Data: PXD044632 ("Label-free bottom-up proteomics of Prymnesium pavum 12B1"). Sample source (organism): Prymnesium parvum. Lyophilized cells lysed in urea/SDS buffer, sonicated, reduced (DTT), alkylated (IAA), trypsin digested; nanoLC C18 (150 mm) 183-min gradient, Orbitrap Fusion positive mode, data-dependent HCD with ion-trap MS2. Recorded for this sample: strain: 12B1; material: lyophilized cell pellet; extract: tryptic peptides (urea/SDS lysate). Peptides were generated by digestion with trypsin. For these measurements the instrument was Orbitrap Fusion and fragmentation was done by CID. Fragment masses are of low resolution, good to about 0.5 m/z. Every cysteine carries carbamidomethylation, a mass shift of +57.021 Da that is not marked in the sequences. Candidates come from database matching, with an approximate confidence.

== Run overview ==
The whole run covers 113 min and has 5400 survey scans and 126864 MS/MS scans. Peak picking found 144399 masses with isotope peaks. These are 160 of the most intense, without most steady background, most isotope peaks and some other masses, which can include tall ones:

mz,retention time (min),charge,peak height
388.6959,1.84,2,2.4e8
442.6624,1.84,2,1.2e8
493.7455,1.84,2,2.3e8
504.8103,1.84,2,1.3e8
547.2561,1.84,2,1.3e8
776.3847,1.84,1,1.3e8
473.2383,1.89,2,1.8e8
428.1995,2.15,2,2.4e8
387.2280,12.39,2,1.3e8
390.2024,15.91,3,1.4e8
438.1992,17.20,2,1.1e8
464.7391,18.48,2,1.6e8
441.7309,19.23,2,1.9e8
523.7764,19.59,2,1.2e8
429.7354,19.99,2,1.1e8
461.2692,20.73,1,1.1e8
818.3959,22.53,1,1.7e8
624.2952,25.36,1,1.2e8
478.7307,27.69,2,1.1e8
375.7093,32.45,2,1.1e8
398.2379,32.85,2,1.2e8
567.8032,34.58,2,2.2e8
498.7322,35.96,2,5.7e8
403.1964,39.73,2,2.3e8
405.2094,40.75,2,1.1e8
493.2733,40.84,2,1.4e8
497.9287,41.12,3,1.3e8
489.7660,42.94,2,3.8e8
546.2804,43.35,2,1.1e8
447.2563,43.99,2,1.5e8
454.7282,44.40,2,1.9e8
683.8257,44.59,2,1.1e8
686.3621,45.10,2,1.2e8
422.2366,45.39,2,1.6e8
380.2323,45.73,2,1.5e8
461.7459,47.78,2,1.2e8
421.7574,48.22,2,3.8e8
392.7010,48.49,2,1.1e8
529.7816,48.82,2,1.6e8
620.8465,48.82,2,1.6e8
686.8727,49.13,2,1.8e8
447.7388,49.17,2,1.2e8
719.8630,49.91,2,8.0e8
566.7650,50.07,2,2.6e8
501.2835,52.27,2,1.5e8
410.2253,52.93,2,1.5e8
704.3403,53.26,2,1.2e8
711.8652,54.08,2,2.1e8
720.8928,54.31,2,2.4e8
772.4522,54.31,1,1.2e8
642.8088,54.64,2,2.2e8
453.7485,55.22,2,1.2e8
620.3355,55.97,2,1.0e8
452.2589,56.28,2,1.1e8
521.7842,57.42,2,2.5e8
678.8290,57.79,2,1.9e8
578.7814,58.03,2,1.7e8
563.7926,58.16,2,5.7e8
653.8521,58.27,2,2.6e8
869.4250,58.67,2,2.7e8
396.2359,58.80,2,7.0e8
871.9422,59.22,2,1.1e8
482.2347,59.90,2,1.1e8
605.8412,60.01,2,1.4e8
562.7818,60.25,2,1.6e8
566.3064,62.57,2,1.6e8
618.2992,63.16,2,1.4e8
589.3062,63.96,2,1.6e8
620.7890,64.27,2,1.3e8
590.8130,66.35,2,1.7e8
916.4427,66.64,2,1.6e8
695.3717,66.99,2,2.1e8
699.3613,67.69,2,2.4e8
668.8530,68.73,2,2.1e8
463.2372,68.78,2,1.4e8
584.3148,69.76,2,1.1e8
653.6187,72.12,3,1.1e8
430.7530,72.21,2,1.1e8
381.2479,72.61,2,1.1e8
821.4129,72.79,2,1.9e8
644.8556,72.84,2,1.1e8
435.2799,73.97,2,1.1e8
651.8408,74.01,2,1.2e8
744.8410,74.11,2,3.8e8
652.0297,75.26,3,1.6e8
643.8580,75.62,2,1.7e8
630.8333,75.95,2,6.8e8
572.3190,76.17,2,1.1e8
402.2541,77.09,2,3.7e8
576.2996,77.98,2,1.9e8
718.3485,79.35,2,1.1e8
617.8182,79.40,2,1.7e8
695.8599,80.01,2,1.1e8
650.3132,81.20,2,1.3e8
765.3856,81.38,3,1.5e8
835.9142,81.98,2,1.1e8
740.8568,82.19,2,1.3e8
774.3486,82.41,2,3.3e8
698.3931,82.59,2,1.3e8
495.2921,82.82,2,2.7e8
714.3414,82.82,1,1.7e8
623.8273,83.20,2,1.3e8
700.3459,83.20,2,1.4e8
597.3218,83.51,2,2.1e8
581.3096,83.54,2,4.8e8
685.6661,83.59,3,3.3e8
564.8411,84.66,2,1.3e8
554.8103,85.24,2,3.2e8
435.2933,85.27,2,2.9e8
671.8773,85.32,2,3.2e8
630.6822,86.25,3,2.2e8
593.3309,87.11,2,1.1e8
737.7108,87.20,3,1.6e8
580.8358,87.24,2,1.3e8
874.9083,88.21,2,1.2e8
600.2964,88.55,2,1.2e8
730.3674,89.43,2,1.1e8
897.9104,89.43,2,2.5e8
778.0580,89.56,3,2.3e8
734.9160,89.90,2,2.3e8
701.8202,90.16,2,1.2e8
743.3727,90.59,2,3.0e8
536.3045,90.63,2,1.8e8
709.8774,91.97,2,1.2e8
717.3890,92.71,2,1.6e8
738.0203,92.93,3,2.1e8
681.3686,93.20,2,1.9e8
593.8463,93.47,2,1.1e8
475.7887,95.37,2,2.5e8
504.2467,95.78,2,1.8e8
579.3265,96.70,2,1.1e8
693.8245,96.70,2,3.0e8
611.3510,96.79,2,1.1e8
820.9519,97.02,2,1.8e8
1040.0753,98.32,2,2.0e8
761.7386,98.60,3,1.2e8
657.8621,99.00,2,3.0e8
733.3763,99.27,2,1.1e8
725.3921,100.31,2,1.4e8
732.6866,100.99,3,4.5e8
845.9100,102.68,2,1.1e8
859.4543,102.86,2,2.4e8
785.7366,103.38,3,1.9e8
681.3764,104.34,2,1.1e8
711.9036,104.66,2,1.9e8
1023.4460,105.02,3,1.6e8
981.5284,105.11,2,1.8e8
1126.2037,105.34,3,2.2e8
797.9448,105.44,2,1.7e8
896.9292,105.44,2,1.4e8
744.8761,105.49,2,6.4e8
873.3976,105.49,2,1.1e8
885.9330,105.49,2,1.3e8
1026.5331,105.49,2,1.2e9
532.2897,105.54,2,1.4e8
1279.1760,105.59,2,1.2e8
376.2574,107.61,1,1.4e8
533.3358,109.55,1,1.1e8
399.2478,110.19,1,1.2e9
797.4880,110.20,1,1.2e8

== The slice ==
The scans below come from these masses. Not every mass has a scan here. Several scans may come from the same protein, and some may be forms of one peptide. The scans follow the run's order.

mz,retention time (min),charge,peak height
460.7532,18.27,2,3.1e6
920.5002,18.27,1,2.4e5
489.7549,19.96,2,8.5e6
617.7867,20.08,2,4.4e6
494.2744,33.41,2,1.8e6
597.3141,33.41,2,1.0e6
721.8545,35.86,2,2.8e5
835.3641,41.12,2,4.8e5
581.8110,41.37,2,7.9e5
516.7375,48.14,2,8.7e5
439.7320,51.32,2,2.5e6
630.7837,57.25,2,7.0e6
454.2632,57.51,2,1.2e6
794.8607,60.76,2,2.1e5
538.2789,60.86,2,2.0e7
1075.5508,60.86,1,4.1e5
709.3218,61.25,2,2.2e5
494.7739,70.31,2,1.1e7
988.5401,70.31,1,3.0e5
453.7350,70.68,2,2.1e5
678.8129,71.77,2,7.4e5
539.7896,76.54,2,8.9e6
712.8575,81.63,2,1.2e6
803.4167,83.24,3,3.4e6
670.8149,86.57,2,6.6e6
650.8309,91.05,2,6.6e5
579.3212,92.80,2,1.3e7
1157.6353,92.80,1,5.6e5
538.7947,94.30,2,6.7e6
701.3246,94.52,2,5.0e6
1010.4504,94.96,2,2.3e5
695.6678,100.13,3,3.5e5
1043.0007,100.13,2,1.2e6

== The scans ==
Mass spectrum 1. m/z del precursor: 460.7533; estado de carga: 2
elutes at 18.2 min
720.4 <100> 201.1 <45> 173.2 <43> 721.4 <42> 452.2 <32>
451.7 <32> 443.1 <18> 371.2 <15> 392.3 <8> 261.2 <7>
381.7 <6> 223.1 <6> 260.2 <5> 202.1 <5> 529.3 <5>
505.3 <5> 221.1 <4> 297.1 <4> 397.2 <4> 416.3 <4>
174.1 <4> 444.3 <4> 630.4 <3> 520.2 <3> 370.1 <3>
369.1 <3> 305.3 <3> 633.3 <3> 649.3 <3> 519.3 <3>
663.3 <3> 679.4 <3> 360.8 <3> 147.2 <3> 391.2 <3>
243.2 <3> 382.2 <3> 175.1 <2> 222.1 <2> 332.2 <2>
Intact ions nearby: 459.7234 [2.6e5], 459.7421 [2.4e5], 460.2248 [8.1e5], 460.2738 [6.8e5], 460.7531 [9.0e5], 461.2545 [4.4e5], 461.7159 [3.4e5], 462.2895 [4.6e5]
Best candidate: TVSQLSTGK 0.99
Protein: Uncharacterized protein (AB1Y20_000007, A0AB34K992)
Peak labels: 147.2 = y1, 305.3 = y3, 392.3 = y4, 505.3 = y5, 720.4 = y7, 201.1 = b2, 416.3 = b4, 529.3 = b5, 173.2 = a2, 260.2 = a3, 452.2 = p-H2O^2, 721.4 = y7 isotope

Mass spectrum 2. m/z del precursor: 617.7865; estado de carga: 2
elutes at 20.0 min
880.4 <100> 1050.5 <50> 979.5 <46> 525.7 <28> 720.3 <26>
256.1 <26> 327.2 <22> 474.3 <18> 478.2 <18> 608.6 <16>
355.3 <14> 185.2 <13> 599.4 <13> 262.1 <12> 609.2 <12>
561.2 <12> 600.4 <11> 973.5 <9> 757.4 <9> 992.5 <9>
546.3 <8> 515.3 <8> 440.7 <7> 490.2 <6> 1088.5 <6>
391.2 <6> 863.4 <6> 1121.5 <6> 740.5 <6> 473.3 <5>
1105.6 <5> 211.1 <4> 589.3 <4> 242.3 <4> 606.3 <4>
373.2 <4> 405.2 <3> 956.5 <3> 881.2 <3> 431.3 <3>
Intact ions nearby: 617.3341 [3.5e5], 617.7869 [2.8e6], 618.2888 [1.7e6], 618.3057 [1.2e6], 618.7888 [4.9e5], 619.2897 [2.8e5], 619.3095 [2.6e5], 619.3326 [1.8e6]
Best candidate: IAAVCNQSEDK 0.99
Protein: UDP-glucose 6-dehydrogenase (AB1Y20_001704, A0AB34K8I3)
Peak labels: 262.1 = y2, 391.2 = y3, 478.2 = y4, 606.3 = y5, 720.3 = y6, 880.4 = y7, 440.7 = y7^2, 979.5 = y8, 490.2 = y8^2, 1050.5 = y9, 525.7 = y9^2, 1121.5 = y10, 561.2 = y10^2, 185.2 = b2, 256.1 = b3, 355.3 = b4, 515.3 = b5, 757.4 = b7, 973.5 = b9, 1088.5 = b10, 373.2 = y3-H2O, 589.3 = y5-NH3, 863.4 = y7-NH3, 740.5 = b7-NH3, 956.5 = b9-NH3, 327.2 = a4, 608.6 = p-H2O^2

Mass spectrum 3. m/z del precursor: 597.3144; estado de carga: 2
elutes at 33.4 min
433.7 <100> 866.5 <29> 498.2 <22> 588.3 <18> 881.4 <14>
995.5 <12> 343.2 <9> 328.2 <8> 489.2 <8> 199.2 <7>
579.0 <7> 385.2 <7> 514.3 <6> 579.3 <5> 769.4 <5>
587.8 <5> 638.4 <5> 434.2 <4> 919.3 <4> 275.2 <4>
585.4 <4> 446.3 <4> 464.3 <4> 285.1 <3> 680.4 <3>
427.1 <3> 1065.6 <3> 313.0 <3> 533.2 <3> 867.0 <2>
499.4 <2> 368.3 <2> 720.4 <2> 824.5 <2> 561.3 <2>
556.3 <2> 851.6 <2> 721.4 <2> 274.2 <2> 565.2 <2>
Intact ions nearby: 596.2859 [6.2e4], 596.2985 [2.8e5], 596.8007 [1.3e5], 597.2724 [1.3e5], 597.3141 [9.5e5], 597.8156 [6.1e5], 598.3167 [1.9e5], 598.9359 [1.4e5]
Best candidate: VVEPPSAGNPAR 0.99
Protein: Transmembrane 9 superfamily member (AB1Y20_005891, A0AB34J0Q5)
Peak labels: 343.2 = y3, 514.3 = y5, 585.4 = y6, 769.4 = y8, 385.2 = y8^2, 866.5 = y9, 433.7 = y9^2, 995.5 = y10, 498.2 = y10^2, 199.2 = b2, 328.2 = b3, 680.4 = b7, 851.6 = b9, 588.3 = p-H2O^2

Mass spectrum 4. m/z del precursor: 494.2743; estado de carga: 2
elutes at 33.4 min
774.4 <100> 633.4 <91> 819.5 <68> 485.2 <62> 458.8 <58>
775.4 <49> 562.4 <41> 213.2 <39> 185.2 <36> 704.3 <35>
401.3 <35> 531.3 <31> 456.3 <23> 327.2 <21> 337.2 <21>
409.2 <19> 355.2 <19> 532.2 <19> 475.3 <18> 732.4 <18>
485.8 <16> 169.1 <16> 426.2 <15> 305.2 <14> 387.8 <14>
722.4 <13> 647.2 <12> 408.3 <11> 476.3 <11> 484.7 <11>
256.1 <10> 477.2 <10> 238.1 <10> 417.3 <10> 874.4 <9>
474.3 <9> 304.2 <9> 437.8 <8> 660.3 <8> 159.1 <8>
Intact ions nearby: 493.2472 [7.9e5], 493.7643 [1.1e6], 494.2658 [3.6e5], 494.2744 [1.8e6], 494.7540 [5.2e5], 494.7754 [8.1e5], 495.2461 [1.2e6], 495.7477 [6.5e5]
Best candidate: LVAATLDER 0.99
Protein: 6-phosphogluconolactonase (AB1Y20_002024, A0AB34J895)
Peak labels: 304.2 = y2, 633.4 = y5, 704.3 = y6, 775.4 = y7, 874.4 = y8, 437.8 = y8^2, 213.2 = b2, 355.2 = b4, 456.3 = b5, 337.2 = b4-H2O, 185.2 = a2, 256.1 = a3, 485.2 = p-H2O^2

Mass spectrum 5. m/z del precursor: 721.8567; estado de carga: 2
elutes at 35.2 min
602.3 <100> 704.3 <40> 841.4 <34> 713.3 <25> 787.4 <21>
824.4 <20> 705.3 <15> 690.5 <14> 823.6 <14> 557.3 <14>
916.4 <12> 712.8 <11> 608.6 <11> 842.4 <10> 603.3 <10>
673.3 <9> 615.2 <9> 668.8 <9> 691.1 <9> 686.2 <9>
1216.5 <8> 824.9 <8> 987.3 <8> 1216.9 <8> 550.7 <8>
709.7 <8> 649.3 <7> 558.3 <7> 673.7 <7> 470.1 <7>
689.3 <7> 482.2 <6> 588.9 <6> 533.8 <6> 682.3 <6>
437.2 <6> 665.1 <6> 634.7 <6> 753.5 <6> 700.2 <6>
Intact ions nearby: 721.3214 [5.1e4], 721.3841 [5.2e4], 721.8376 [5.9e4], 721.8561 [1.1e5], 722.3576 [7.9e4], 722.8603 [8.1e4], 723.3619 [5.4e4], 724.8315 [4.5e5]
Best candidate: LLNDAENAPPSSSK 0.99
Protein: 3-hydroxyisobutyryl-coenzyme A hydrolase (AB1Y20_009378, A0AB34K3N7)
Peak labels: 602.3 = y6, 673.3 = y7, 787.4 = y8, 916.4 = y9, 987.3 = y10, 1216.5 = y12, 841.4 = b8, 753.5 = b7-NH3, 824.4 = b8-NH3, 712.8 = p-H2O^2, 603.3 = y6 isotope, 842.4 = b8 isotope

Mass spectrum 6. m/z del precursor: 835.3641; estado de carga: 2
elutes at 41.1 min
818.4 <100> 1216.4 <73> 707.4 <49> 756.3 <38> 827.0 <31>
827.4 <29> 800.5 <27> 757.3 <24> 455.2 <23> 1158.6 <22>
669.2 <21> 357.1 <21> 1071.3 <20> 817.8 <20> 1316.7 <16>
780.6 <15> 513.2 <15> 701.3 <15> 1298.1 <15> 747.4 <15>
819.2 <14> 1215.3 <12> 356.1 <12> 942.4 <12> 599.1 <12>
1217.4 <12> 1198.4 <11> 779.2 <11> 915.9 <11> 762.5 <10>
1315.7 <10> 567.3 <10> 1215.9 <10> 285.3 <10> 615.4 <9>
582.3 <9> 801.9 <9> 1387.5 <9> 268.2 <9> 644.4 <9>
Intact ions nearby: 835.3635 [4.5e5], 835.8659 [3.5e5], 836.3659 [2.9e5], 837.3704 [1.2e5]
Best candidate: AAAAAVGSEDASDESYR 0.99
Protein: Sulfatase N-terminal domain-containing protein (AB1Y20_017051, A0AB34IBI5)
Peak labels: 669.2 = y5, 756.3 = y6, 827.4 = y7, 942.4 = y8, 1071.3 = y9, 1158.6 = y10, 1215.3 = y11, 285.3 = b4, 356.1 = b5, 455.2 = b6, 599.1 = b8, 1198.4 = y11-NH3, 757.3 = y6 isotope

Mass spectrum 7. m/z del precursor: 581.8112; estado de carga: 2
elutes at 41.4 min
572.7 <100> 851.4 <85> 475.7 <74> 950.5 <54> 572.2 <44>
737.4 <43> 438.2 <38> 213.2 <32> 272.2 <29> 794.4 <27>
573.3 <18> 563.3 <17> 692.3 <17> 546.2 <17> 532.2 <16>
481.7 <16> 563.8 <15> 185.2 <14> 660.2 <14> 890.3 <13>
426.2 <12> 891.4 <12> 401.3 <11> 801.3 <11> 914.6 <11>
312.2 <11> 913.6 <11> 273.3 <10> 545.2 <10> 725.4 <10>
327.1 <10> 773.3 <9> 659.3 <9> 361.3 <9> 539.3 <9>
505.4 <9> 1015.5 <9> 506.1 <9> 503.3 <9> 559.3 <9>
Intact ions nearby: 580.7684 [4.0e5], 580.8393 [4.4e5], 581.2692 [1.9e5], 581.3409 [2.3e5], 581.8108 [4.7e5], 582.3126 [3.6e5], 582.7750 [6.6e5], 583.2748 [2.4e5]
Best candidate: VLVGGPTTPQGH 0.99
Protein: UDP-glucose 6-dehydrogenase (AB1Y20_001704, A0AB34K8I3)
Peak labels: 438.2 = y4, 539.3 = y5, 737.4 = y7, 794.4 = y8, 851.4 = y9, 950.5 = y10, 475.7 = y10^2, 532.2 = y11^2, 312.2 = b3, 725.4 = b8, 505.4 = b6-H2O, 185.2 = a2, 213.2 = b2 or y2, 426.2 = b5 or y9^2, 572.7 = p-H2O^2

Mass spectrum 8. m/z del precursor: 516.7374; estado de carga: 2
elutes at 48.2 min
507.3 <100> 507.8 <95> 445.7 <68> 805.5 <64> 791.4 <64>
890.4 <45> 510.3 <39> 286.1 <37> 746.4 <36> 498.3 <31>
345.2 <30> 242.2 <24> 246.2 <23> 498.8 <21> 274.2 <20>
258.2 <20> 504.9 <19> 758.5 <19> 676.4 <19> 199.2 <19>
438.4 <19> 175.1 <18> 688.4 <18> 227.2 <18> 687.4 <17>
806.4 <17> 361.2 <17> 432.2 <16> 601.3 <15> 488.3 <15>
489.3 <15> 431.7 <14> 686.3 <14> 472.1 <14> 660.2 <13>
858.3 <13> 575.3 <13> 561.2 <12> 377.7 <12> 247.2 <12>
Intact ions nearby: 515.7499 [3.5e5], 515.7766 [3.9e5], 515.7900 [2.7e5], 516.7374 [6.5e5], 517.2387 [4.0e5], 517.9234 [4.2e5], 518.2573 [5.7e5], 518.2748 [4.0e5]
Best candidate: AAVDDEAWR 0.99
Protein: MICOS complex subunit MIC60 (AB1Y20_015682, A0AB34JXG7)
Peak labels: 175.1 = y1, 361.2 = y2, 432.2 = y3, 561.2 = y4, 676.4 = y5, 791.4 = y6, 890.4 = y7, 445.7 = y7^2, 242.2 = b3, 601.3 = b6, 858.3 = b8, 507.3 = p-H2O^2

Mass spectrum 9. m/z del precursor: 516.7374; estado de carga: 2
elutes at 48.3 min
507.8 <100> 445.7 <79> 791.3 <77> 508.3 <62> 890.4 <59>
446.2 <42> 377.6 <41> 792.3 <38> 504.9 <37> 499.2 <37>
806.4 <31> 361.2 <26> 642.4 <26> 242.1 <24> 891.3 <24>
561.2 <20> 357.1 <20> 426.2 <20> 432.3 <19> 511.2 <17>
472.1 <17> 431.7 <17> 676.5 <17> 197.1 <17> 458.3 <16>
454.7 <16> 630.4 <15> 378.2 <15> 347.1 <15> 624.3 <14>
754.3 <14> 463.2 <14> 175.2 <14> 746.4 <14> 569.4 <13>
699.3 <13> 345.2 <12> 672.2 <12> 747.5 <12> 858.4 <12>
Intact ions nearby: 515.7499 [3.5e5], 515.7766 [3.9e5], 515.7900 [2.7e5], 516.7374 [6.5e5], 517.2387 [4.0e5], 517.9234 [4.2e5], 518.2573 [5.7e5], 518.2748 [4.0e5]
Same precursor as scan 8 and at about the same time. Recurring here: scan 8's b8, y1, y2, y3, y4, y6, y7 and y7^2.
Best candidate: AAVDDEAWR 0.99
Protein: MICOS complex subunit MIC60 (AB1Y20_015682, A0AB34JXG7)
Peak labels: 175.2 = y1, 361.2 = y2, 432.3 = y3, 561.2 = y4, 791.3 = y6, 890.4 = y7, 445.7 = y7^2, 242.1 = b3, 357.1 = b4, 472.1 = b5, 672.2 = b7, 858.4 = b8, 507.8 = p-H2O^2, 792.3 = y6 isotope, 891.3 = y7 isotope

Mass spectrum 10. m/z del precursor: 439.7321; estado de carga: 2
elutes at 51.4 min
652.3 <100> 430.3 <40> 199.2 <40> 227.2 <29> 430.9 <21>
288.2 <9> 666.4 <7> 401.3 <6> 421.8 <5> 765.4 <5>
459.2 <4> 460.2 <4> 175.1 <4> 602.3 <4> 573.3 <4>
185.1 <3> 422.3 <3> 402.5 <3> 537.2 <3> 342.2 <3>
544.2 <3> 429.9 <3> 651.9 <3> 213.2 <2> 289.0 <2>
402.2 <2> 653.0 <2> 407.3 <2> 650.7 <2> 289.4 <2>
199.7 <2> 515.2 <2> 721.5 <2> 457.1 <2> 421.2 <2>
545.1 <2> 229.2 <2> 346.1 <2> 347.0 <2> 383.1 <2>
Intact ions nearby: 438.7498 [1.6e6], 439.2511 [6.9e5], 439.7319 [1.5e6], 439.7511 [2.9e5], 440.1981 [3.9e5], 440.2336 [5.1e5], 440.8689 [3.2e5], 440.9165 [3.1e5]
Best candidate: LIDDQFK 0.85
Protein: Uncharacterized protein (AB1Y20_000007, A0AB34K992)
Peak labels: 422.3 = y3, 537.2 = y4, 652.3 = y5, 765.4 = y6, 227.2 = b2, 342.2 = b3, 199.2 = a2, 430.3 = p-H2O^2

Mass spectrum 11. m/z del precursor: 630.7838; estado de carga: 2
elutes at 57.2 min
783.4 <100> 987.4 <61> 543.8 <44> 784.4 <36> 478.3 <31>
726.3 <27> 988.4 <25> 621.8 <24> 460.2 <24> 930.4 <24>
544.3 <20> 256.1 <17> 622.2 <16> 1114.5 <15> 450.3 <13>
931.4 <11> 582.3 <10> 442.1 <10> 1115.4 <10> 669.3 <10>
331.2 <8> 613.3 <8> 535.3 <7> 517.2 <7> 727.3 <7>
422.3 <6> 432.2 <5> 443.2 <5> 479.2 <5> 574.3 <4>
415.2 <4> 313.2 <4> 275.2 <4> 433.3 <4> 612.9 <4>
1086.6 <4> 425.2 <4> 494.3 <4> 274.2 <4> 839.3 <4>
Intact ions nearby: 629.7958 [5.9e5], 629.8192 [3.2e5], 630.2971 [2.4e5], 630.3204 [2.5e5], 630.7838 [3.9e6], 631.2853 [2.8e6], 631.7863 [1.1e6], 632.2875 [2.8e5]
Best candidate: SSVGFGGSCFQK 0.99
Protein: UDP-glucose 6-dehydrogenase (AB1Y20_001704, A0AB34K8I3)
Peak labels: 275.2 = y2, 422.3 = y3, 582.3 = y4, 669.3 = y5, 726.3 = y6, 783.4 = y7, 930.4 = y8, 987.4 = y9, 494.3 = y9^2, 1086.6 = y10, 543.8 = y10^2, 274.2 = b3, 331.2 = b4, 478.3 = b5, 535.3 = b6, 839.3 = b9, 1114.5 = b11, 256.1 = b3-H2O, 313.2 = b4-H2O, 460.2 = b5-H2O, 517.2 = b6-H2O, 574.3 = b7-H2O, 450.3 = a5, 621.8 = p-H2O^2, 479.2 = b5 isotope, 727.3 = y6 isotope, 784.4 = y7 isotope, 931.4 = y8 isotope, 988.4 = y9 isotope, 1115.4 = b11 isotope

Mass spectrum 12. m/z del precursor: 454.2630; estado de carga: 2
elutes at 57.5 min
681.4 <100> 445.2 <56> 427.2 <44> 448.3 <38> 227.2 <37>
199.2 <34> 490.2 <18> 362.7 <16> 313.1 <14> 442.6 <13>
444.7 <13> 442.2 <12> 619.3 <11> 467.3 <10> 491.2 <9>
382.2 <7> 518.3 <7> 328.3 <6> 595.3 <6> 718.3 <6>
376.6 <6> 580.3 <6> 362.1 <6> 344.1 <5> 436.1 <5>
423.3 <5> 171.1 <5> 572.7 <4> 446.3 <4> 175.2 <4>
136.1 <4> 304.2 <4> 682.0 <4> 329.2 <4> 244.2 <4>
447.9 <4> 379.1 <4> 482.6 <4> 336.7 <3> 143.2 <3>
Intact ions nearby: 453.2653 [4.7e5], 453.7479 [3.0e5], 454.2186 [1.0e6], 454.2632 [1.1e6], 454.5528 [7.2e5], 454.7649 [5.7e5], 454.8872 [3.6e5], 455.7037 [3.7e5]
Best candidate: IITIYER 0.99
Protein: Transmembrane 9 superfamily member (AB1Y20_005891, A0AB34J0Q5)
Peak labels: 175.2 = y1, 304.2 = y2, 467.3 = y3, 580.3 = y4, 681.4 = y5, 227.2 = b2, 328.3 = b3, 423.3 = b4-H2O, 199.2 = a2, 445.2 = p-H2O^2, 136.1 = imm. Y

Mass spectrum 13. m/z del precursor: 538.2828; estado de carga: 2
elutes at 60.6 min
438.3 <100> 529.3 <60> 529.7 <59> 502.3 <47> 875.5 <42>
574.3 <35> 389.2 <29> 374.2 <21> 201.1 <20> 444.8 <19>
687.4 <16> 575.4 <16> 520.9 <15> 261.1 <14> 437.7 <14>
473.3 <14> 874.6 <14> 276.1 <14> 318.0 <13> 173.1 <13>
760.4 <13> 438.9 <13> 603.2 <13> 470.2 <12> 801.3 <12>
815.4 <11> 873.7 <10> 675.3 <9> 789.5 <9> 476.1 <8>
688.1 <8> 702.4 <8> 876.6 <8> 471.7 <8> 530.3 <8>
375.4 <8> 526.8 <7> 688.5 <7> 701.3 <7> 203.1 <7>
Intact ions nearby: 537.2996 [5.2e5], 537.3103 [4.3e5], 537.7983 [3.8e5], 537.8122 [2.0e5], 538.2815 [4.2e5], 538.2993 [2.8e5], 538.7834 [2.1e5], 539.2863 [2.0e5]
Best candidate: SDDALTVLNK 0.99
Protein: Tetraspanin (AB1Y20_003847, A0AB34J7U0)
Peak labels: 261.1 = y2, 374.2 = y3, 473.3 = y4, 574.3 = y5, 687.4 = y6, 437.7 = y8^2, 203.1 = b2, 318.0 = b3, 389.2 = b4, 502.3 = b5, 603.2 = b6, 702.4 = b7, 815.4 = b8, 529.3 = p-H2O^2, 575.4 = y5 isotope

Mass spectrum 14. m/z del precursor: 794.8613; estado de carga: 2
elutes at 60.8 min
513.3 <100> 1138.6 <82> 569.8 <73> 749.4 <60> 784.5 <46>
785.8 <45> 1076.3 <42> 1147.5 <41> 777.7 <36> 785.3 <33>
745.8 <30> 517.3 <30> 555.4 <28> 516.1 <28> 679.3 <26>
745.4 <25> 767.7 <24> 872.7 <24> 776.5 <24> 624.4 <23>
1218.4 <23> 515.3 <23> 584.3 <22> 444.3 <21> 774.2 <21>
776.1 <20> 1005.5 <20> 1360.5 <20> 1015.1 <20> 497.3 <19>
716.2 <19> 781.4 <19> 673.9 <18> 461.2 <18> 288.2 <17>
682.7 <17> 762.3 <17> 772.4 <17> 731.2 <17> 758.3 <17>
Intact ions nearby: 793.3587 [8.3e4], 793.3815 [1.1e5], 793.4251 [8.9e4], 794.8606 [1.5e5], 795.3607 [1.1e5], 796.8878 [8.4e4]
Best candidate: GDDYPEGAEAAPLGAR 0.90
Protein: Sulfatase N-terminal domain-containing protein (AB1Y20_017051, A0AB34IBI5)
Peak labels: 513.3 = y5, 584.3 = y6, 784.5 = y8, 1138.6 = y12, 569.8 = y12^2, 288.2 = b3, 1005.5 = b10, 1076.3 = b11, 716.2 = b7-H2O, 785.8 = p-H2O^2

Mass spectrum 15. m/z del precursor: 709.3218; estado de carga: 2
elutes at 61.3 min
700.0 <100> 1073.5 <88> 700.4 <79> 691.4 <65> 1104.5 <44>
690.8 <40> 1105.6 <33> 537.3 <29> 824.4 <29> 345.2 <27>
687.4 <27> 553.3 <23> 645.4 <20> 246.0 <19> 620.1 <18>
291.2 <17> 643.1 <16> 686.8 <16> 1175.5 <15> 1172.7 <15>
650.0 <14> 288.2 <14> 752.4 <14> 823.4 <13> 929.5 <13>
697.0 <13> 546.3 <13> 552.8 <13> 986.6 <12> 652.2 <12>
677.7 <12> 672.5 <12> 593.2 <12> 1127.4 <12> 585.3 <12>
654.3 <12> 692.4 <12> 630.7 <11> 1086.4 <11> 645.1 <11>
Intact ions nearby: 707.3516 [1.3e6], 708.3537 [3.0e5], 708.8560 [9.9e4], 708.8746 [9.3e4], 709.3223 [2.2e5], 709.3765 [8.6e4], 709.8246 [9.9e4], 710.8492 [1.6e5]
Best candidate: NMVSSM[Oxidation]FNTVSGK 0.99
Protein: UDP-glucose 6-dehydrogenase (AB1Y20_001704, A0AB34K8I3)
Peak labels: 291.2 = y3, 752.4 = y7, 986.6 = y9, 1073.5 = y10, 537.3 = y10^2, 1172.7 = y11, 246.0 = b2, 345.2 = b3, 1127.4 = b10, 700.0 = p-H2O^2

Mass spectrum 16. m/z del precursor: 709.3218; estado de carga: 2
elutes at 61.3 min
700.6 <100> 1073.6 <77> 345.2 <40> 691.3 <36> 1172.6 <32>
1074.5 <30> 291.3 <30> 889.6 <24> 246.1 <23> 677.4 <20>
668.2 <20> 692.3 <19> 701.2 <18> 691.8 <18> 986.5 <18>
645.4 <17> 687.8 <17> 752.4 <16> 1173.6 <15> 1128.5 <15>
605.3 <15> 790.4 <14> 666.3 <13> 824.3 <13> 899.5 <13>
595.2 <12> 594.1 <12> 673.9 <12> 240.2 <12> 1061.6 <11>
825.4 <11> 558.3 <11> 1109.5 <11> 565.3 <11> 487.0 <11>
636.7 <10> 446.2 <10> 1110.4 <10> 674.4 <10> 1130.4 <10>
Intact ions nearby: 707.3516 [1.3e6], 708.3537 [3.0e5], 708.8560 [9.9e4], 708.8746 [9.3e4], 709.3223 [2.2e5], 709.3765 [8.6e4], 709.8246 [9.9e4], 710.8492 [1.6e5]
Same precursor as scan 15 and at about the same time. Shared peaks include that scan's b2, b3, y3, y7, y9, y10 and y11.
Best candidate: NMVSSM[Oxidation]FNTVSGK 0.99
Protein: UDP-glucose 6-dehydrogenase (AB1Y20_001704, A0AB34K8I3)
Peak labels: 291.3 = y3, 605.3 = y6, 752.4 = y7, 899.5 = y8, 986.5 = y9, 1073.6 = y10, 1172.6 = y11, 246.1 = b2, 345.2 = b3, 666.3 = b6, 1109.5 = b10-H2O, 700.6 = p-H2O^2, 1074.5 = y10 isotope, 1173.6 = y11 isotope

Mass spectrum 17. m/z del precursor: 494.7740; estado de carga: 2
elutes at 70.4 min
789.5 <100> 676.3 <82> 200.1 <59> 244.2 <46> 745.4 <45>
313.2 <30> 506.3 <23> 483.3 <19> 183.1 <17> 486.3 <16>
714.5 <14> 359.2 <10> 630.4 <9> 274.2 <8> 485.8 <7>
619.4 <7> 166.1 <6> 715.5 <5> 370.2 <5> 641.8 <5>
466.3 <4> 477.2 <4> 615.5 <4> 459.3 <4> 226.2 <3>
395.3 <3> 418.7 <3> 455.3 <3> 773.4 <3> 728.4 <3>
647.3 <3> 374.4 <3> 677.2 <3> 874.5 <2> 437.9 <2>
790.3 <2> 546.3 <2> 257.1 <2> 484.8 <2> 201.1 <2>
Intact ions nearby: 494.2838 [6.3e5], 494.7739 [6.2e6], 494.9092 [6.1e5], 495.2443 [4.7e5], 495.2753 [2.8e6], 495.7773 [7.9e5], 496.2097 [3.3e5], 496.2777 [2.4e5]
Best candidate: AQIGIFDPK 0.99
Protein: UDP-glucose 6-dehydrogenase (AB1Y20_001704, A0AB34K8I3)
Peak labels: 244.2 = y2, 359.2 = y3, 506.3 = y4, 619.4 = y5, 676.3 = y6, 789.5 = y7, 395.3 = y7^2, 459.3 = y8^2, 200.1 = b2, 313.2 = b3, 370.2 = b4, 483.3 = b5, 630.4 = b6, 745.4 = b7, 226.2 = y2-H2O, 183.1 = b2-NH3, 466.3 = b5-NH3, 728.4 = b7-NH3, 455.3 = a5, 485.8 = p-H2O^2, 677.2 = y6 isotope

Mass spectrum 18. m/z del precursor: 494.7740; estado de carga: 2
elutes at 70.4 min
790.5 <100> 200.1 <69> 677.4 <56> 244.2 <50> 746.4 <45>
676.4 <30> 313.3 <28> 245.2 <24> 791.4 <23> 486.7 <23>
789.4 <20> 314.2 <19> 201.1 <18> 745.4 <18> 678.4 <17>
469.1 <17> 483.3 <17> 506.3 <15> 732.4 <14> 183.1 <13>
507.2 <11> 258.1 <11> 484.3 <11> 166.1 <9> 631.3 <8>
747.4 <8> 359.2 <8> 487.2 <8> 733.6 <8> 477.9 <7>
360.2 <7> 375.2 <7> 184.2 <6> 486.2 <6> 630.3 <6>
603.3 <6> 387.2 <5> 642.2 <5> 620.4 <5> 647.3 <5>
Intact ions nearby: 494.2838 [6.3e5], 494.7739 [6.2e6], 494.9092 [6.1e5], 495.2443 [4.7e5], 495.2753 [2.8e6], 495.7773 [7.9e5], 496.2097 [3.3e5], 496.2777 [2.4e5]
Same precursor as scan 17 and at about the same time. Recurring here: that scan's b5, b6, b7, y2, y3, y4, y6 and y7.
Best candidate: AQIGIFDPK 0.99
Protein: UDP-glucose 6-dehydrogenase (AB1Y20_001704, A0AB34K8I3)
Peak labels: 244.2 = y2, 359.2 = y3, 506.3 = y4, 676.4 = y6, 789.4 = y7, 200.1 = b2, 313.3 = b3, 483.3 = b5, 630.3 = b6, 745.4 = b7, 183.1 = b2-NH3

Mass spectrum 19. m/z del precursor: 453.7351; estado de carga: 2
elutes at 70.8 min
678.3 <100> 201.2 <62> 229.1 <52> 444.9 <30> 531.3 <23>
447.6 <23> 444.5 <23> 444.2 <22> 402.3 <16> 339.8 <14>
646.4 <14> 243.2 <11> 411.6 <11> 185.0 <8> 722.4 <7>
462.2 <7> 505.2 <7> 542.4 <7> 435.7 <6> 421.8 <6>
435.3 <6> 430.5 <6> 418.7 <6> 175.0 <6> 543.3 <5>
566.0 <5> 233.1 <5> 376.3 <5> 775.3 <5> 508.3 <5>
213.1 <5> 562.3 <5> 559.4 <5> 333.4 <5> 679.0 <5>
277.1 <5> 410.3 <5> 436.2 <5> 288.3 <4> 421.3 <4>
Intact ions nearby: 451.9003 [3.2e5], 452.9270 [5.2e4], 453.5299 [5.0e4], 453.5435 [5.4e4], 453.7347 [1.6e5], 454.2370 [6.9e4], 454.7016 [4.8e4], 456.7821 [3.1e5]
Best candidate: DIFEGGIR 0.99
Protein: Sulfatase N-terminal domain-containing protein (AB1Y20_017051, A0AB34IBI5)
Peak labels: 175.0 = y1, 402.3 = y4, 531.3 = y5, 678.3 = y6, 339.8 = y6^2, 229.1 = b2, 376.3 = b3, 505.2 = b4, 562.3 = b5, 201.2 = a2, 444.9 = p-H2O^2

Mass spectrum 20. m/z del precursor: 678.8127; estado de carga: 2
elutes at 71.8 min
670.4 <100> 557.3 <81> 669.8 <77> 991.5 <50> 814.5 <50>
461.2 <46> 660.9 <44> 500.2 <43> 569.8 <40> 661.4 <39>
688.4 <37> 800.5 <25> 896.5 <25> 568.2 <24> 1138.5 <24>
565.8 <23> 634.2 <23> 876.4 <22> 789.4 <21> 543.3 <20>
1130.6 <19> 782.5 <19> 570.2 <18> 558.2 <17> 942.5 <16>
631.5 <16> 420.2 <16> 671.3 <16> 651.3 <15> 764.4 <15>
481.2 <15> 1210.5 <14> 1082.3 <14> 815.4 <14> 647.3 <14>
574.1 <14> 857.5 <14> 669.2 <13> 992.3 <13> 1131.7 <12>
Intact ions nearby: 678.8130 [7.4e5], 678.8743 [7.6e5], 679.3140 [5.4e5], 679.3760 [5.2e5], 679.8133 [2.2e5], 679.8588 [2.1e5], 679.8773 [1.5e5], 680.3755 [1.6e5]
Best candidate: AFM[Oxidation]DSTGGLWQK 0.99
Protein: Flavodoxin-like domain-containing protein (AB1Y20_004401, A0AB34IYQ8)
Peak labels: 461.2 = y3, 688.4 = y6, 789.4 = y7, 876.4 = y8, 991.5 = y9, 1138.5 = y10, 569.8 = y10^2, 481.2 = b4, 568.2 = b5, 669.2 = b6, 896.5 = b9, 1082.3 = b10, 1210.5 = b11, 557.3 = y4-NH3, 651.3 = b6-H2O, 669.8 = p-H2O^2, 558.2 = y4-NH3 isotope

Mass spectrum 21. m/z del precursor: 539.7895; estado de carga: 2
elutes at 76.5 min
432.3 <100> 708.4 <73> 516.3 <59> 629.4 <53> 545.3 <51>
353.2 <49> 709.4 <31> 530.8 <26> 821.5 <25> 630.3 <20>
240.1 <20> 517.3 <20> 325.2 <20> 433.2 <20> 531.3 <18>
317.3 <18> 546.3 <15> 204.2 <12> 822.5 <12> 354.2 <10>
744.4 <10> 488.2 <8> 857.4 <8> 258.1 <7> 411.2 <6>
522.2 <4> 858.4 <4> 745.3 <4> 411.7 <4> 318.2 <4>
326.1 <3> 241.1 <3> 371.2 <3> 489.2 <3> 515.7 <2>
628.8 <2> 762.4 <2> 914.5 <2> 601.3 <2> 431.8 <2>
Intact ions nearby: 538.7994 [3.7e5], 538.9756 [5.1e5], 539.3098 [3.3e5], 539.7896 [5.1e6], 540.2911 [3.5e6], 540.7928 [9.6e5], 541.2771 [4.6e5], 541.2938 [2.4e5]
Best candidate: EQIYLDLGK 0.99
Protein: UDP-glucose 6-dehydrogenase (AB1Y20_001704, A0AB34K8I3)
Peak labels: 204.2 = y2, 317.3 = y3, 432.3 = y4, 545.3 = y5, 708.4 = y6, 821.5 = y7, 411.2 = y7^2, 258.1 = b2, 371.2 = b3, 762.4 = b6, 240.1 = b2-H2O, 353.2 = b3-H2O, 516.3 = b4-H2O, 629.4 = b5-H2O, 744.4 = b6-H2O, 857.4 = b7-H2O, 914.5 = b8-H2O, 530.8 = p-H2O^2, 433.2 = y4 isotope, 546.3 = y5 isotope, 709.4 = y6 isotope, 822.5 = y7 isotope

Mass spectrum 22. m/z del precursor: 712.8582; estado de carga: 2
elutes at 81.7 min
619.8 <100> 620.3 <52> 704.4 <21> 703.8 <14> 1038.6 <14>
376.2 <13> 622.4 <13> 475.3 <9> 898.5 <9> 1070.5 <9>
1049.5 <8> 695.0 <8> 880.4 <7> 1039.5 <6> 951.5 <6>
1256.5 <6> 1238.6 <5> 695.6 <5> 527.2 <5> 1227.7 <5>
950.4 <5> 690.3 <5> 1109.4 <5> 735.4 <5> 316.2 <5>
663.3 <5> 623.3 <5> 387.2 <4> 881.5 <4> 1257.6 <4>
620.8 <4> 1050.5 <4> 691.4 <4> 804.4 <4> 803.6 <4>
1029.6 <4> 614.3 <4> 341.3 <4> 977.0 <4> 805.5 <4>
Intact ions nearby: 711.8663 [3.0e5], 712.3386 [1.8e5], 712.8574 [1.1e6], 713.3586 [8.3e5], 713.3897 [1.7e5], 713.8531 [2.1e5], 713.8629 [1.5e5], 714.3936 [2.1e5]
Best candidate: VSPAGDYLFVSNR 0.99
Protein: 6-phosphogluconolactonase (AB1Y20_002024, A0AB34J895)
Peak labels: 376.2 = y3, 475.3 = y4, 622.4 = y5, 735.4 = y6, 898.5 = y7, 1070.5 = y9, 1238.6 = y11, 619.8 = y11^2, 663.3 = y12^2, 527.2 = b6, 690.3 = b7, 950.4 = b9, 1049.5 = b10, 880.4 = y7-H2O, 703.8 = p-H2O^2, 623.3 = y5 isotope, 1050.5 = b10 isotope

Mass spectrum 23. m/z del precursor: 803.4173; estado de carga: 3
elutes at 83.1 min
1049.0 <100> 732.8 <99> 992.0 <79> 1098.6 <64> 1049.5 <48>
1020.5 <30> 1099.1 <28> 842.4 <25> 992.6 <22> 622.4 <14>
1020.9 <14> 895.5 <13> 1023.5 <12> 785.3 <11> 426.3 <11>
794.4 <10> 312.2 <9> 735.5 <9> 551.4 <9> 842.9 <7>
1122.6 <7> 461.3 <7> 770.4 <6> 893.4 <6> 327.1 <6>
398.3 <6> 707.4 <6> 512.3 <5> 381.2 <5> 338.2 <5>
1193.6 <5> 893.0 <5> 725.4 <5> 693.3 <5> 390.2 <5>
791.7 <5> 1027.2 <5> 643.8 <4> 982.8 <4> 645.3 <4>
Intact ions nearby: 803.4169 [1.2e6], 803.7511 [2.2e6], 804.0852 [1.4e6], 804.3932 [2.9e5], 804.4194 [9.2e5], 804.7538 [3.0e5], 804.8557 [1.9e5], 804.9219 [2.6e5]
Against scan 7, this peptide measures about 1245.62 Da heavier. The peaks in common include that scan's b3 and b8. Moved by the same mass, divided by the ion's charge: scan 7's y10^2 to 1098.6 (y21^2 here).
Best candidate: VLVGGPTTPQGHAAVQCLANVYR 0.99
Protein: UDP-glucose 6-dehydrogenase (AB1Y20_001704, A0AB34K8I3)
Peak labels: 338.2 = y2, 551.4 = y4, 622.4 = y5, 735.5 = y6, 895.5 = y7, 1023.5 = y8, 512.3 = y8^2, 1122.6 = y9, 1193.6 = y10, 794.4 = y14^2, 842.4 = y15^2, 893.0 = y16^2, 992.0 = y18^2, 1020.5 = y19^2, 1049.0 = y20^2, 1098.6 = y21^2, 732.8 = y21^3, 312.2 = b3, 426.3 = b5, 725.4 = b8, 643.8 = b14^2, 707.4 = b8-H2O, 1027.2 = b21-H2O^2, 398.3 = a5

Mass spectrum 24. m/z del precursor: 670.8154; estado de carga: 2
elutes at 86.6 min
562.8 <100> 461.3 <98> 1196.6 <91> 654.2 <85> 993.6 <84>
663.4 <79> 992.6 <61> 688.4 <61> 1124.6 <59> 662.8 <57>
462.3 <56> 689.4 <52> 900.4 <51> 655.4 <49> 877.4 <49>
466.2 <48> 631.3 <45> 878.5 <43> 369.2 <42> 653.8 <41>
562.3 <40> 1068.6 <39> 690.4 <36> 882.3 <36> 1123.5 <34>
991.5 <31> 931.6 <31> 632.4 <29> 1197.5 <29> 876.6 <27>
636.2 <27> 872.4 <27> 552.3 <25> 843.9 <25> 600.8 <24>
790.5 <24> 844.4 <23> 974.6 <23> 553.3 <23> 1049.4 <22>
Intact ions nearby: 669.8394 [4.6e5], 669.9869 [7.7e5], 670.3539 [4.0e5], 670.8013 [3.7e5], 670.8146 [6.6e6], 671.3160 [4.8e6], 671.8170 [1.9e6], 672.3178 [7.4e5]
Compared with scan 20, the neutral mass is about 15.99 Da lighter. Shared peaks include scan 20's y3, y6, y8 and y9. Shifted by that mass: scan 20's b5 to 552.3.
Best candidate: AFMDSTGGLWQK 0.99
Protein: Flavodoxin-like domain-containing protein (AB1Y20_004401, A0AB34IYQ8)
Peak labels: 461.3 = y3, 631.3 = y5, 688.4 = y6, 876.6 = y8, 991.5 = y9, 552.3 = b5, 974.6 = y9-NH3

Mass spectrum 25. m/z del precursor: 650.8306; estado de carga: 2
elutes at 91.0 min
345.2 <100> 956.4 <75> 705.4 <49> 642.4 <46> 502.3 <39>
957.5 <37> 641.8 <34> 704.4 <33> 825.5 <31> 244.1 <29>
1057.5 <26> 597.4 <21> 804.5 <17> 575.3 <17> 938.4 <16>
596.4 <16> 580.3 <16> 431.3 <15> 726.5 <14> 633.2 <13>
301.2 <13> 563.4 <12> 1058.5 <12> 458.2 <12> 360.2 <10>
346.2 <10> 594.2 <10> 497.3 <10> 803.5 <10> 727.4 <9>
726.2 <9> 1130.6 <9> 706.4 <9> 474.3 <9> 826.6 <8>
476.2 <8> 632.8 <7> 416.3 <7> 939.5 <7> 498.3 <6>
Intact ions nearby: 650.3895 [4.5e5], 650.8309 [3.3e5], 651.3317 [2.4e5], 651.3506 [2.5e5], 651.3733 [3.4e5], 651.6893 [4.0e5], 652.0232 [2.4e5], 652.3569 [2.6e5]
Best candidate: GLSSMVYFATPK 0.99
Protein: Uncharacterized protein (AB1Y20_000007, A0AB34K992)
Peak labels: 244.1 = y2, 416.3 = y4, 563.4 = y5, 726.5 = y6, 825.5 = y7, 956.4 = y8, 1130.6 = y10, 476.2 = b5, 575.3 = b6, 1057.5 = b10, 458.2 = b5-H2O, 938.4 = b9-H2O, 345.2 = y3 or b4, 641.8 = p-H2O^2, 826.6 = y7 isotope, 957.5 = y8 isotope, 1058.5 = b10 isotope

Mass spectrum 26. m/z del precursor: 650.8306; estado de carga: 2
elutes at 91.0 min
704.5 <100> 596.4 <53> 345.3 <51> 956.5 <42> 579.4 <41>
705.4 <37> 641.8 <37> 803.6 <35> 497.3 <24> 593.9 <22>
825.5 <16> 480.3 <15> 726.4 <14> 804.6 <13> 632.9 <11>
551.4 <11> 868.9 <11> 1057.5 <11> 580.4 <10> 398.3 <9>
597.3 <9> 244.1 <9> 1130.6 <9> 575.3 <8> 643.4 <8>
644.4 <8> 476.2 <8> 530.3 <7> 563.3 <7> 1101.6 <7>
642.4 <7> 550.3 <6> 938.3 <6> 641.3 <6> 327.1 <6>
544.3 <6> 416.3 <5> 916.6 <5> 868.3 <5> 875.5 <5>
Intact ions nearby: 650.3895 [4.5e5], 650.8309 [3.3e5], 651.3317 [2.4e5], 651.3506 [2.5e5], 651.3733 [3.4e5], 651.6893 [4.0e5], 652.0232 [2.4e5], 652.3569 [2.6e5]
The same precursor as scan 25 and at about the same time. The peaks in common include that scan's b10, y2, y4, y5, y6, y7, y8 and y10.
Best candidate: GLSSMVYFATPK 0.98
Protein: Uncharacterized protein (AB1Y20_000007, A0AB34K992)
Peak labels: 244.1 = y2, 416.3 = y4, 563.3 = y5, 726.4 = y6, 825.5 = y7, 956.5 = y8, 1130.6 = y10, 476.2 = b5, 575.3 = b6, 1057.5 = b10, 398.3 = y4-H2O, 345.3 = y3 or b4, 641.8 = p-H2O^2

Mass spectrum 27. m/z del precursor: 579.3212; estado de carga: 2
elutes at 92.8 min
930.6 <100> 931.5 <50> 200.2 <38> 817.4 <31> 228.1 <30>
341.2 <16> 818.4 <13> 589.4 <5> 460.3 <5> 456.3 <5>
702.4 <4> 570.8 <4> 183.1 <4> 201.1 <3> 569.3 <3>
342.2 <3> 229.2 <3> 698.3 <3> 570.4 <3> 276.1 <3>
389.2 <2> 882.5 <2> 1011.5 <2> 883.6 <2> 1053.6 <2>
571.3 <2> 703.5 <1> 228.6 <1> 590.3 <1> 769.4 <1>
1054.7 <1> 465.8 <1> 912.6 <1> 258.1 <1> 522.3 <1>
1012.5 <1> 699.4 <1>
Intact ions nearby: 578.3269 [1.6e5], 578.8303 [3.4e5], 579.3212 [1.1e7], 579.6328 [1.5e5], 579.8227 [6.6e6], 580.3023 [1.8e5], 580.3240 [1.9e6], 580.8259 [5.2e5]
Best candidate: NIIDLEALEK 0.99
Protein: UDP-glucose 6-dehydrogenase (AB1Y20_001704, A0AB34K8I3)
Peak labels: 276.1 = y2, 389.2 = y3, 460.3 = y4, 589.4 = y5, 702.4 = y6, 817.4 = y7, 930.6 = y8, 228.1 = b2, 341.2 = b3, 456.3 = b4, 569.3 = b5, 698.3 = b6, 769.4 = b7, 882.5 = b8, 1011.5 = b9, 200.2 = a2, 590.3 = y5 isotope, 699.4 = b6 isotope, 703.5 = y6 isotope, 818.4 = y7 isotope, 883.6 = b8 isotope, 931.5 = y8 isotope, 1012.5 = b9 isotope

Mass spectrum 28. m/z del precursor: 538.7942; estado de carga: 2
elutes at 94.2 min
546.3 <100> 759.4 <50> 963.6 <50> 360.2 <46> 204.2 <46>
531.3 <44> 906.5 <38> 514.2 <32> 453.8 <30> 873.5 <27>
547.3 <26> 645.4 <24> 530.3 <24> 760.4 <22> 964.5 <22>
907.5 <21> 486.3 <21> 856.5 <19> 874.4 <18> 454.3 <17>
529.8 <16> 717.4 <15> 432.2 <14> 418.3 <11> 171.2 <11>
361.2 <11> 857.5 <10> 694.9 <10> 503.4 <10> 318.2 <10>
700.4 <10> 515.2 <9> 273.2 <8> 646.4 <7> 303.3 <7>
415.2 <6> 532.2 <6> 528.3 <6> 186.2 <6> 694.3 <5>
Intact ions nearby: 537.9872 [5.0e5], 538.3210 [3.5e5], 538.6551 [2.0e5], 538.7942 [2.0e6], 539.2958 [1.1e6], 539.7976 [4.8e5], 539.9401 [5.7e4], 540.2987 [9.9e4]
Best candidate: IGFNVWGVGK 0.99
Protein: UDP-glucose 6-dehydrogenase (AB1Y20_001704, A0AB34K8I3)
Peak labels: 204.2 = y2, 303.3 = y3, 360.2 = y4, 546.3 = y5, 645.4 = y6, 759.4 = y7, 906.5 = y8, 453.8 = y8^2, 963.6 = y9, 171.2 = b2, 318.2 = b3, 432.2 = b4, 531.3 = b5, 717.4 = b6, 873.5 = b8, 186.2 = y2-H2O, 528.3 = y5-H2O, 415.2 = b4-NH3, 700.4 = b6-NH3, 856.5 = b8-NH3, 503.4 = a5, 529.8 = p-H2O^2, 361.2 = y4 isotope, 532.2 = b5 isotope, 547.3 = y5 isotope, 646.4 = y6 isotope, 760.4 = y7 isotope, 857.5 = b8-NH3 isotope, 874.4 = b8 isotope, 907.5 = y8 isotope, 964.5 = y9 isotope

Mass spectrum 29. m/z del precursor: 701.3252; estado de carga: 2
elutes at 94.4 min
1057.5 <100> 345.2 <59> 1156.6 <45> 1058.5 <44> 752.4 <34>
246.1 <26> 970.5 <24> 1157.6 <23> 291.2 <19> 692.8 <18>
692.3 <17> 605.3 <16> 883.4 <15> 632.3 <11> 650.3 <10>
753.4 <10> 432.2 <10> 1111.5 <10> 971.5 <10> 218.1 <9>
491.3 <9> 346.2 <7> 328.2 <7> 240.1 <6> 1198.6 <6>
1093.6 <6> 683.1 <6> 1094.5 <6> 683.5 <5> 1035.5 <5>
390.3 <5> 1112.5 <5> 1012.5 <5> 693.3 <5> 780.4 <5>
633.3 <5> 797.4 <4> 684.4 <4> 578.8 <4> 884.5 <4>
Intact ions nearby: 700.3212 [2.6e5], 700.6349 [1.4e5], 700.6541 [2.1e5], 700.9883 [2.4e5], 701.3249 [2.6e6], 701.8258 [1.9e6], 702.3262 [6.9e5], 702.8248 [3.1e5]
Against scan 15, this peptide measures about 15.99 Da lighter. Recurring here: scan 15's b2, b3, y3 and y7. Shifted by that mass: scan 15's b10 to 1111.5, y9 to 970.5, y10 to 1057.5, y11 to 1156.6.
Best candidate: NMVSSMFNTVSGK 0.99
Protein: UDP-glucose 6-dehydrogenase (AB1Y20_001704, A0AB34K8I3)
Peak labels: 291.2 = y3, 390.3 = y4, 491.3 = y5, 605.3 = y6, 752.4 = y7, 883.4 = y8, 970.5 = y9, 1057.5 = y10, 1156.6 = y11, 578.8 = y11^2, 246.1 = b2, 345.2 = b3, 432.2 = b4, 650.3 = b6, 797.4 = b7, 1012.5 = b9, 1111.5 = b10, 1198.6 = b11, 328.2 = b3-NH3, 632.3 = b6-H2O, 780.4 = b7-NH3, 1093.6 = b10-H2O, 218.1 = a2, 692.3 = p-H2O^2, 753.4 = y7 isotope, 884.5 = y8 isotope, 971.5 = y9 isotope, 1058.5 = y10 isotope, 1112.5 = b10 isotope, 1157.6 = y11 isotope

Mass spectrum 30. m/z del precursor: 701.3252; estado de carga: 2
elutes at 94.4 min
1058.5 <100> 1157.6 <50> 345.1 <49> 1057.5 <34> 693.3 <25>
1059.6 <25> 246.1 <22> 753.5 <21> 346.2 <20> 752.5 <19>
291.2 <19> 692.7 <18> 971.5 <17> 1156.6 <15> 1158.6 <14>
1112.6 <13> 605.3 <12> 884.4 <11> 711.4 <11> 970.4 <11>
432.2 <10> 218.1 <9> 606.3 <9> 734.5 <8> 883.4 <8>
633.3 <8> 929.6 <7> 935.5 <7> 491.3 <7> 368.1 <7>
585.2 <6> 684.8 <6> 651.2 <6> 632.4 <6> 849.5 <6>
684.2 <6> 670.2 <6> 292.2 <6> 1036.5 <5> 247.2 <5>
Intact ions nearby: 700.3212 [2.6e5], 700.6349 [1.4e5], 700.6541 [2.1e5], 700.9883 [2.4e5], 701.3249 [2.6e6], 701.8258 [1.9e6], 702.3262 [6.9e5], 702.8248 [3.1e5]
Same precursor as scan 29 and at about the same time. Recurring here: that scan's b4, y3, y6, y7, y8, y9, y10 and y11.
Best candidate: NMVSSMFNTVSGK 0.99
Protein: UDP-glucose 6-dehydrogenase (AB1Y20_001704, A0AB34K8I3)
Peak labels: 291.2 = y3, 605.3 = y6, 752.5 = y7, 883.4 = y8, 970.4 = y9, 1057.5 = y10, 1156.6 = y11, 246.1 = b2, 345.1 = b3, 432.2 = b4, 734.5 = y7-H2O, 632.4 = b6-H2O, 633.3 = b6-NH3, 218.1 = a2

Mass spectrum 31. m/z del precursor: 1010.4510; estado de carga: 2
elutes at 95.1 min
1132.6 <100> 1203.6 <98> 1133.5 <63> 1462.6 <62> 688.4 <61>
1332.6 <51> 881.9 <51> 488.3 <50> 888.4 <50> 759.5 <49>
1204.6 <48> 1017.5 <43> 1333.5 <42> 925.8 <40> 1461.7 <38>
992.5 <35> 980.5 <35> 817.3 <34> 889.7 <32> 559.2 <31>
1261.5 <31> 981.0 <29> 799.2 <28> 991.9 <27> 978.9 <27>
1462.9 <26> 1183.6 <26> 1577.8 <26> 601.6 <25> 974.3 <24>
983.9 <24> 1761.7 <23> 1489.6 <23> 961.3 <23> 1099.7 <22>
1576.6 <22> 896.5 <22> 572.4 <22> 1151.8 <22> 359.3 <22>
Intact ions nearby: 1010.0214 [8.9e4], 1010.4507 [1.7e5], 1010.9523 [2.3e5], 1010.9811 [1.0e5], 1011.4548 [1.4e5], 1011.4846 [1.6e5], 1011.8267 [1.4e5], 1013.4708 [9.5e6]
Best candidate: SAVWDEEADEEAEAEVLK 0.99
Protein: 3-hydroxyisobutyryl-coenzyme A hydrolase (AB1Y20_009378, A0AB34K3N7)
Peak labels: 359.3 = y3, 488.3 = y4, 688.4 = y6, 759.5 = y7, 888.4 = y8, 1017.5 = y9, 1132.6 = y10, 1203.6 = y11, 1461.7 = y13, 1576.6 = y14, 881.9 = y15^2, 559.2 = b5, 817.3 = b7, 1261.5 = b11, 799.2 = b7-H2O, 1332.6 = y12 or b12, 1133.5 = y10 isotope, 1204.6 = y11 isotope, 1577.8 = y14 isotope

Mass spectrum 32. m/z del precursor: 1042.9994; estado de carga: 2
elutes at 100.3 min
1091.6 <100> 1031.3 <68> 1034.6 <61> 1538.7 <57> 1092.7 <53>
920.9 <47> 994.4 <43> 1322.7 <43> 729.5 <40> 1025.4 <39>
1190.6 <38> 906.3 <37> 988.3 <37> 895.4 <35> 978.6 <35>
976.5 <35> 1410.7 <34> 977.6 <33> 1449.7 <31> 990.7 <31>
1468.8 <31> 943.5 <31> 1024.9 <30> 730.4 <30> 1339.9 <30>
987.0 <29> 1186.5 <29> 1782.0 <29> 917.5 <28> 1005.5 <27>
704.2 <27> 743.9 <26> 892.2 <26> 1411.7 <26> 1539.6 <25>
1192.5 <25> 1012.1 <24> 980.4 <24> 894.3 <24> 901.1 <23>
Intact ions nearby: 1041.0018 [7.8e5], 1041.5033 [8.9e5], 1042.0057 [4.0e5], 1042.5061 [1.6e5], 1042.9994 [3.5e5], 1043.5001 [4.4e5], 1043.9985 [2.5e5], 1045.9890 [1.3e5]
Best candidate: ICCLGAGYVGGPTMSVIAMK 0.90
Protein: UDP-glucose 6-dehydrogenase (AB1Y20_001704, A0AB34K8I3)
Peak labels: 1034.6 = y10, 1091.6 = y11, 1190.6 = y12, 1410.7 = y14, 1538.7 = y16, 895.4 = b8, 994.4 = b9, 976.5 = b9-H2O, 1092.7 = y11 isotope, 1411.7 = y14 isotope, 1539.6 = y16 isotope

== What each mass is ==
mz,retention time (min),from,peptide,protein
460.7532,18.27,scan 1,TVSQLSTGK,Uncharacterized protein (A0AB34K992)
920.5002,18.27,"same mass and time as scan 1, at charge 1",TVSQLSTGK,Uncharacterized protein (A0AB34K992)
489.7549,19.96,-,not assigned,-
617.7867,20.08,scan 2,IAAVCNQSEDK,UDP-glucose 6-dehydrogenase (A0AB34K8I3)
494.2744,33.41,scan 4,LVAATLDER,6-phosphogluconolactonase (A0AB34J895)
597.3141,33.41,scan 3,VVEPPSAGNPAR,Transmembrane 9 superfamily member (A0AB34J0Q5)
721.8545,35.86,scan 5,LLNDAENAPPSSSK,3-hydroxyisobutyryl-coenzyme A hydrolase (A0AB34K3N7)
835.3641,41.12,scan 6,AAAAAVGSEDASDESYR,Sulfatase N-terminal domain-containing protein (A0AB34IBI5)
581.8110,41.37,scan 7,VLVGGPTTPQGH,UDP-glucose 6-dehydrogenase (A0AB34K8I3)
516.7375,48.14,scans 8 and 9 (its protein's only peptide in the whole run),AAVDDEAWR,MICOS complex subunit MIC60 (A0AB34JXG7) (rests on one peptide)
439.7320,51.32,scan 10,LIDDQFK,Uncharacterized protein (A0AB34K992)
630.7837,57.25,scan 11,SSVGFGGSCFQK,UDP-glucose 6-dehydrogenase (A0AB34K8I3)
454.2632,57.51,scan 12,IITIYER,Transmembrane 9 superfamily member (A0AB34J0Q5)
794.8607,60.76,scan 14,GDDYPEGAEAAPLGAR,Sulfatase N-terminal domain-containing protein (A0AB34IBI5)
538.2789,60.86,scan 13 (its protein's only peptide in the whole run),SDDALTVLNK,Tetraspanin (A0AB34J7U0) (rests on one peptide)
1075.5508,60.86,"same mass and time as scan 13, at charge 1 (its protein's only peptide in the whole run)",SDDALTVLNK,Tetraspanin (A0AB34J7U0) (rests on one peptide)
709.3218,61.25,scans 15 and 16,NMVSSM[Oxidation]FNTVSGK,UDP-glucose 6-dehydrogenase (A0AB34K8I3)
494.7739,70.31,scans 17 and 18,AQIGIFDPK,UDP-glucose 6-dehydrogenase (A0AB34K8I3)
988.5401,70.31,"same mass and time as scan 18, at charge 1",AQIGIFDPK,UDP-glucose 6-dehydrogenase (A0AB34K8I3)
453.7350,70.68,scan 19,DIFEGGIR,Sulfatase N-terminal domain-containing protein (A0AB34IBI5)
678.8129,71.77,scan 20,AFM[Oxidation]DSTGGLWQK,Flavodoxin-like domain-containing protein (A0AB34IYQ8)
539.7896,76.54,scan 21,EQIYLDLGK,UDP-glucose 6-dehydrogenase (A0AB34K8I3)
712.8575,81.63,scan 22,VSPAGDYLFVSNR,6-phosphogluconolactonase (A0AB34J895)
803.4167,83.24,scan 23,VLVGGPTTPQGHAAVQCLANVYR,UDP-glucose 6-dehydrogenase (A0AB34K8I3)
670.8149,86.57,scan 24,AFMDSTGGLWQK,Flavodoxin-like domain-containing protein (A0AB34IYQ8)
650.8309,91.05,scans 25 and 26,GLSSMVYFATPK,Uncharacterized protein (A0AB34K992)
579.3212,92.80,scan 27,NIIDLEALEK,UDP-glucose 6-dehydrogenase (A0AB34K8I3)
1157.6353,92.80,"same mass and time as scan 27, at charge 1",NIIDLEALEK,UDP-glucose 6-dehydrogenase (A0AB34K8I3)
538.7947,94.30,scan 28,IGFNVWGVGK,UDP-glucose 6-dehydrogenase (A0AB34K8I3)
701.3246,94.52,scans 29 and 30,NMVSSMFNTVSGK,UDP-glucose 6-dehydrogenase (A0AB34K8I3)
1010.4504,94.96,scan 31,SAVWDEEADEEAEAEVLK,3-hydroxyisobutyryl-coenzyme A hydrolase (A0AB34K3N7)
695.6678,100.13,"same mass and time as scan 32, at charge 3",ICCLGAGYVGGPTMSVIAMK,UDP-glucose 6-dehydrogenase (A0AB34K8I3)
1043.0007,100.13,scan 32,ICCLGAGYVGGPTMSVIAMK,UDP-glucose 6-dehydrogenase (A0AB34K8I3)

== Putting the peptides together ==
- Scans 1, 10, 25 and 26: 3 peptides of Uncharacterized protein (AB1Y20_000007, A0AB34K992). These scans cover residues 36-44, 66-77 and 132-138 of its 309 residues.
- Scans 2, 7, 11, 15, 16, 17, 18, 21, 23, 27, 28, 29, 30 and 32: 10 peptides of UDP-glucose 6-dehydrogenase (AB1Y20_001704, A0AB34K8I3). These scans cover residues 11-30, 120-130, 186-208, 276-287, 325-337, 370-378, 382-390 and 444-463 of its 470 residues.
- Scans 3 and 12: 2 peptides of Transmembrane 9 superfamily member (AB1Y20_005891, A0AB34J0Q5). These scans cover residues 137-155 of its 636 residues.
- Scans 4 and 22: 2 peptides of 6-phosphogluconolactonase (AB1Y20_002024, A0AB34J895). These scans cover residues 97-105 and 340-352 of its 456 residues.
- Scans 5 and 31: 2 peptides of 3-hydroxyisobutyryl-coenzyme A hydrolase (AB1Y20_009378, A0AB34K3N7). These scans cover residues 306-337 of its 344 residues.
- Scans 6, 14 and 19: 3 peptides of Sulfatase N-terminal domain-containing protein (AB1Y20_017051, A0AB34IBI5). These scans cover residues 292-299, 405-421 and 465-480 of its 551 residues.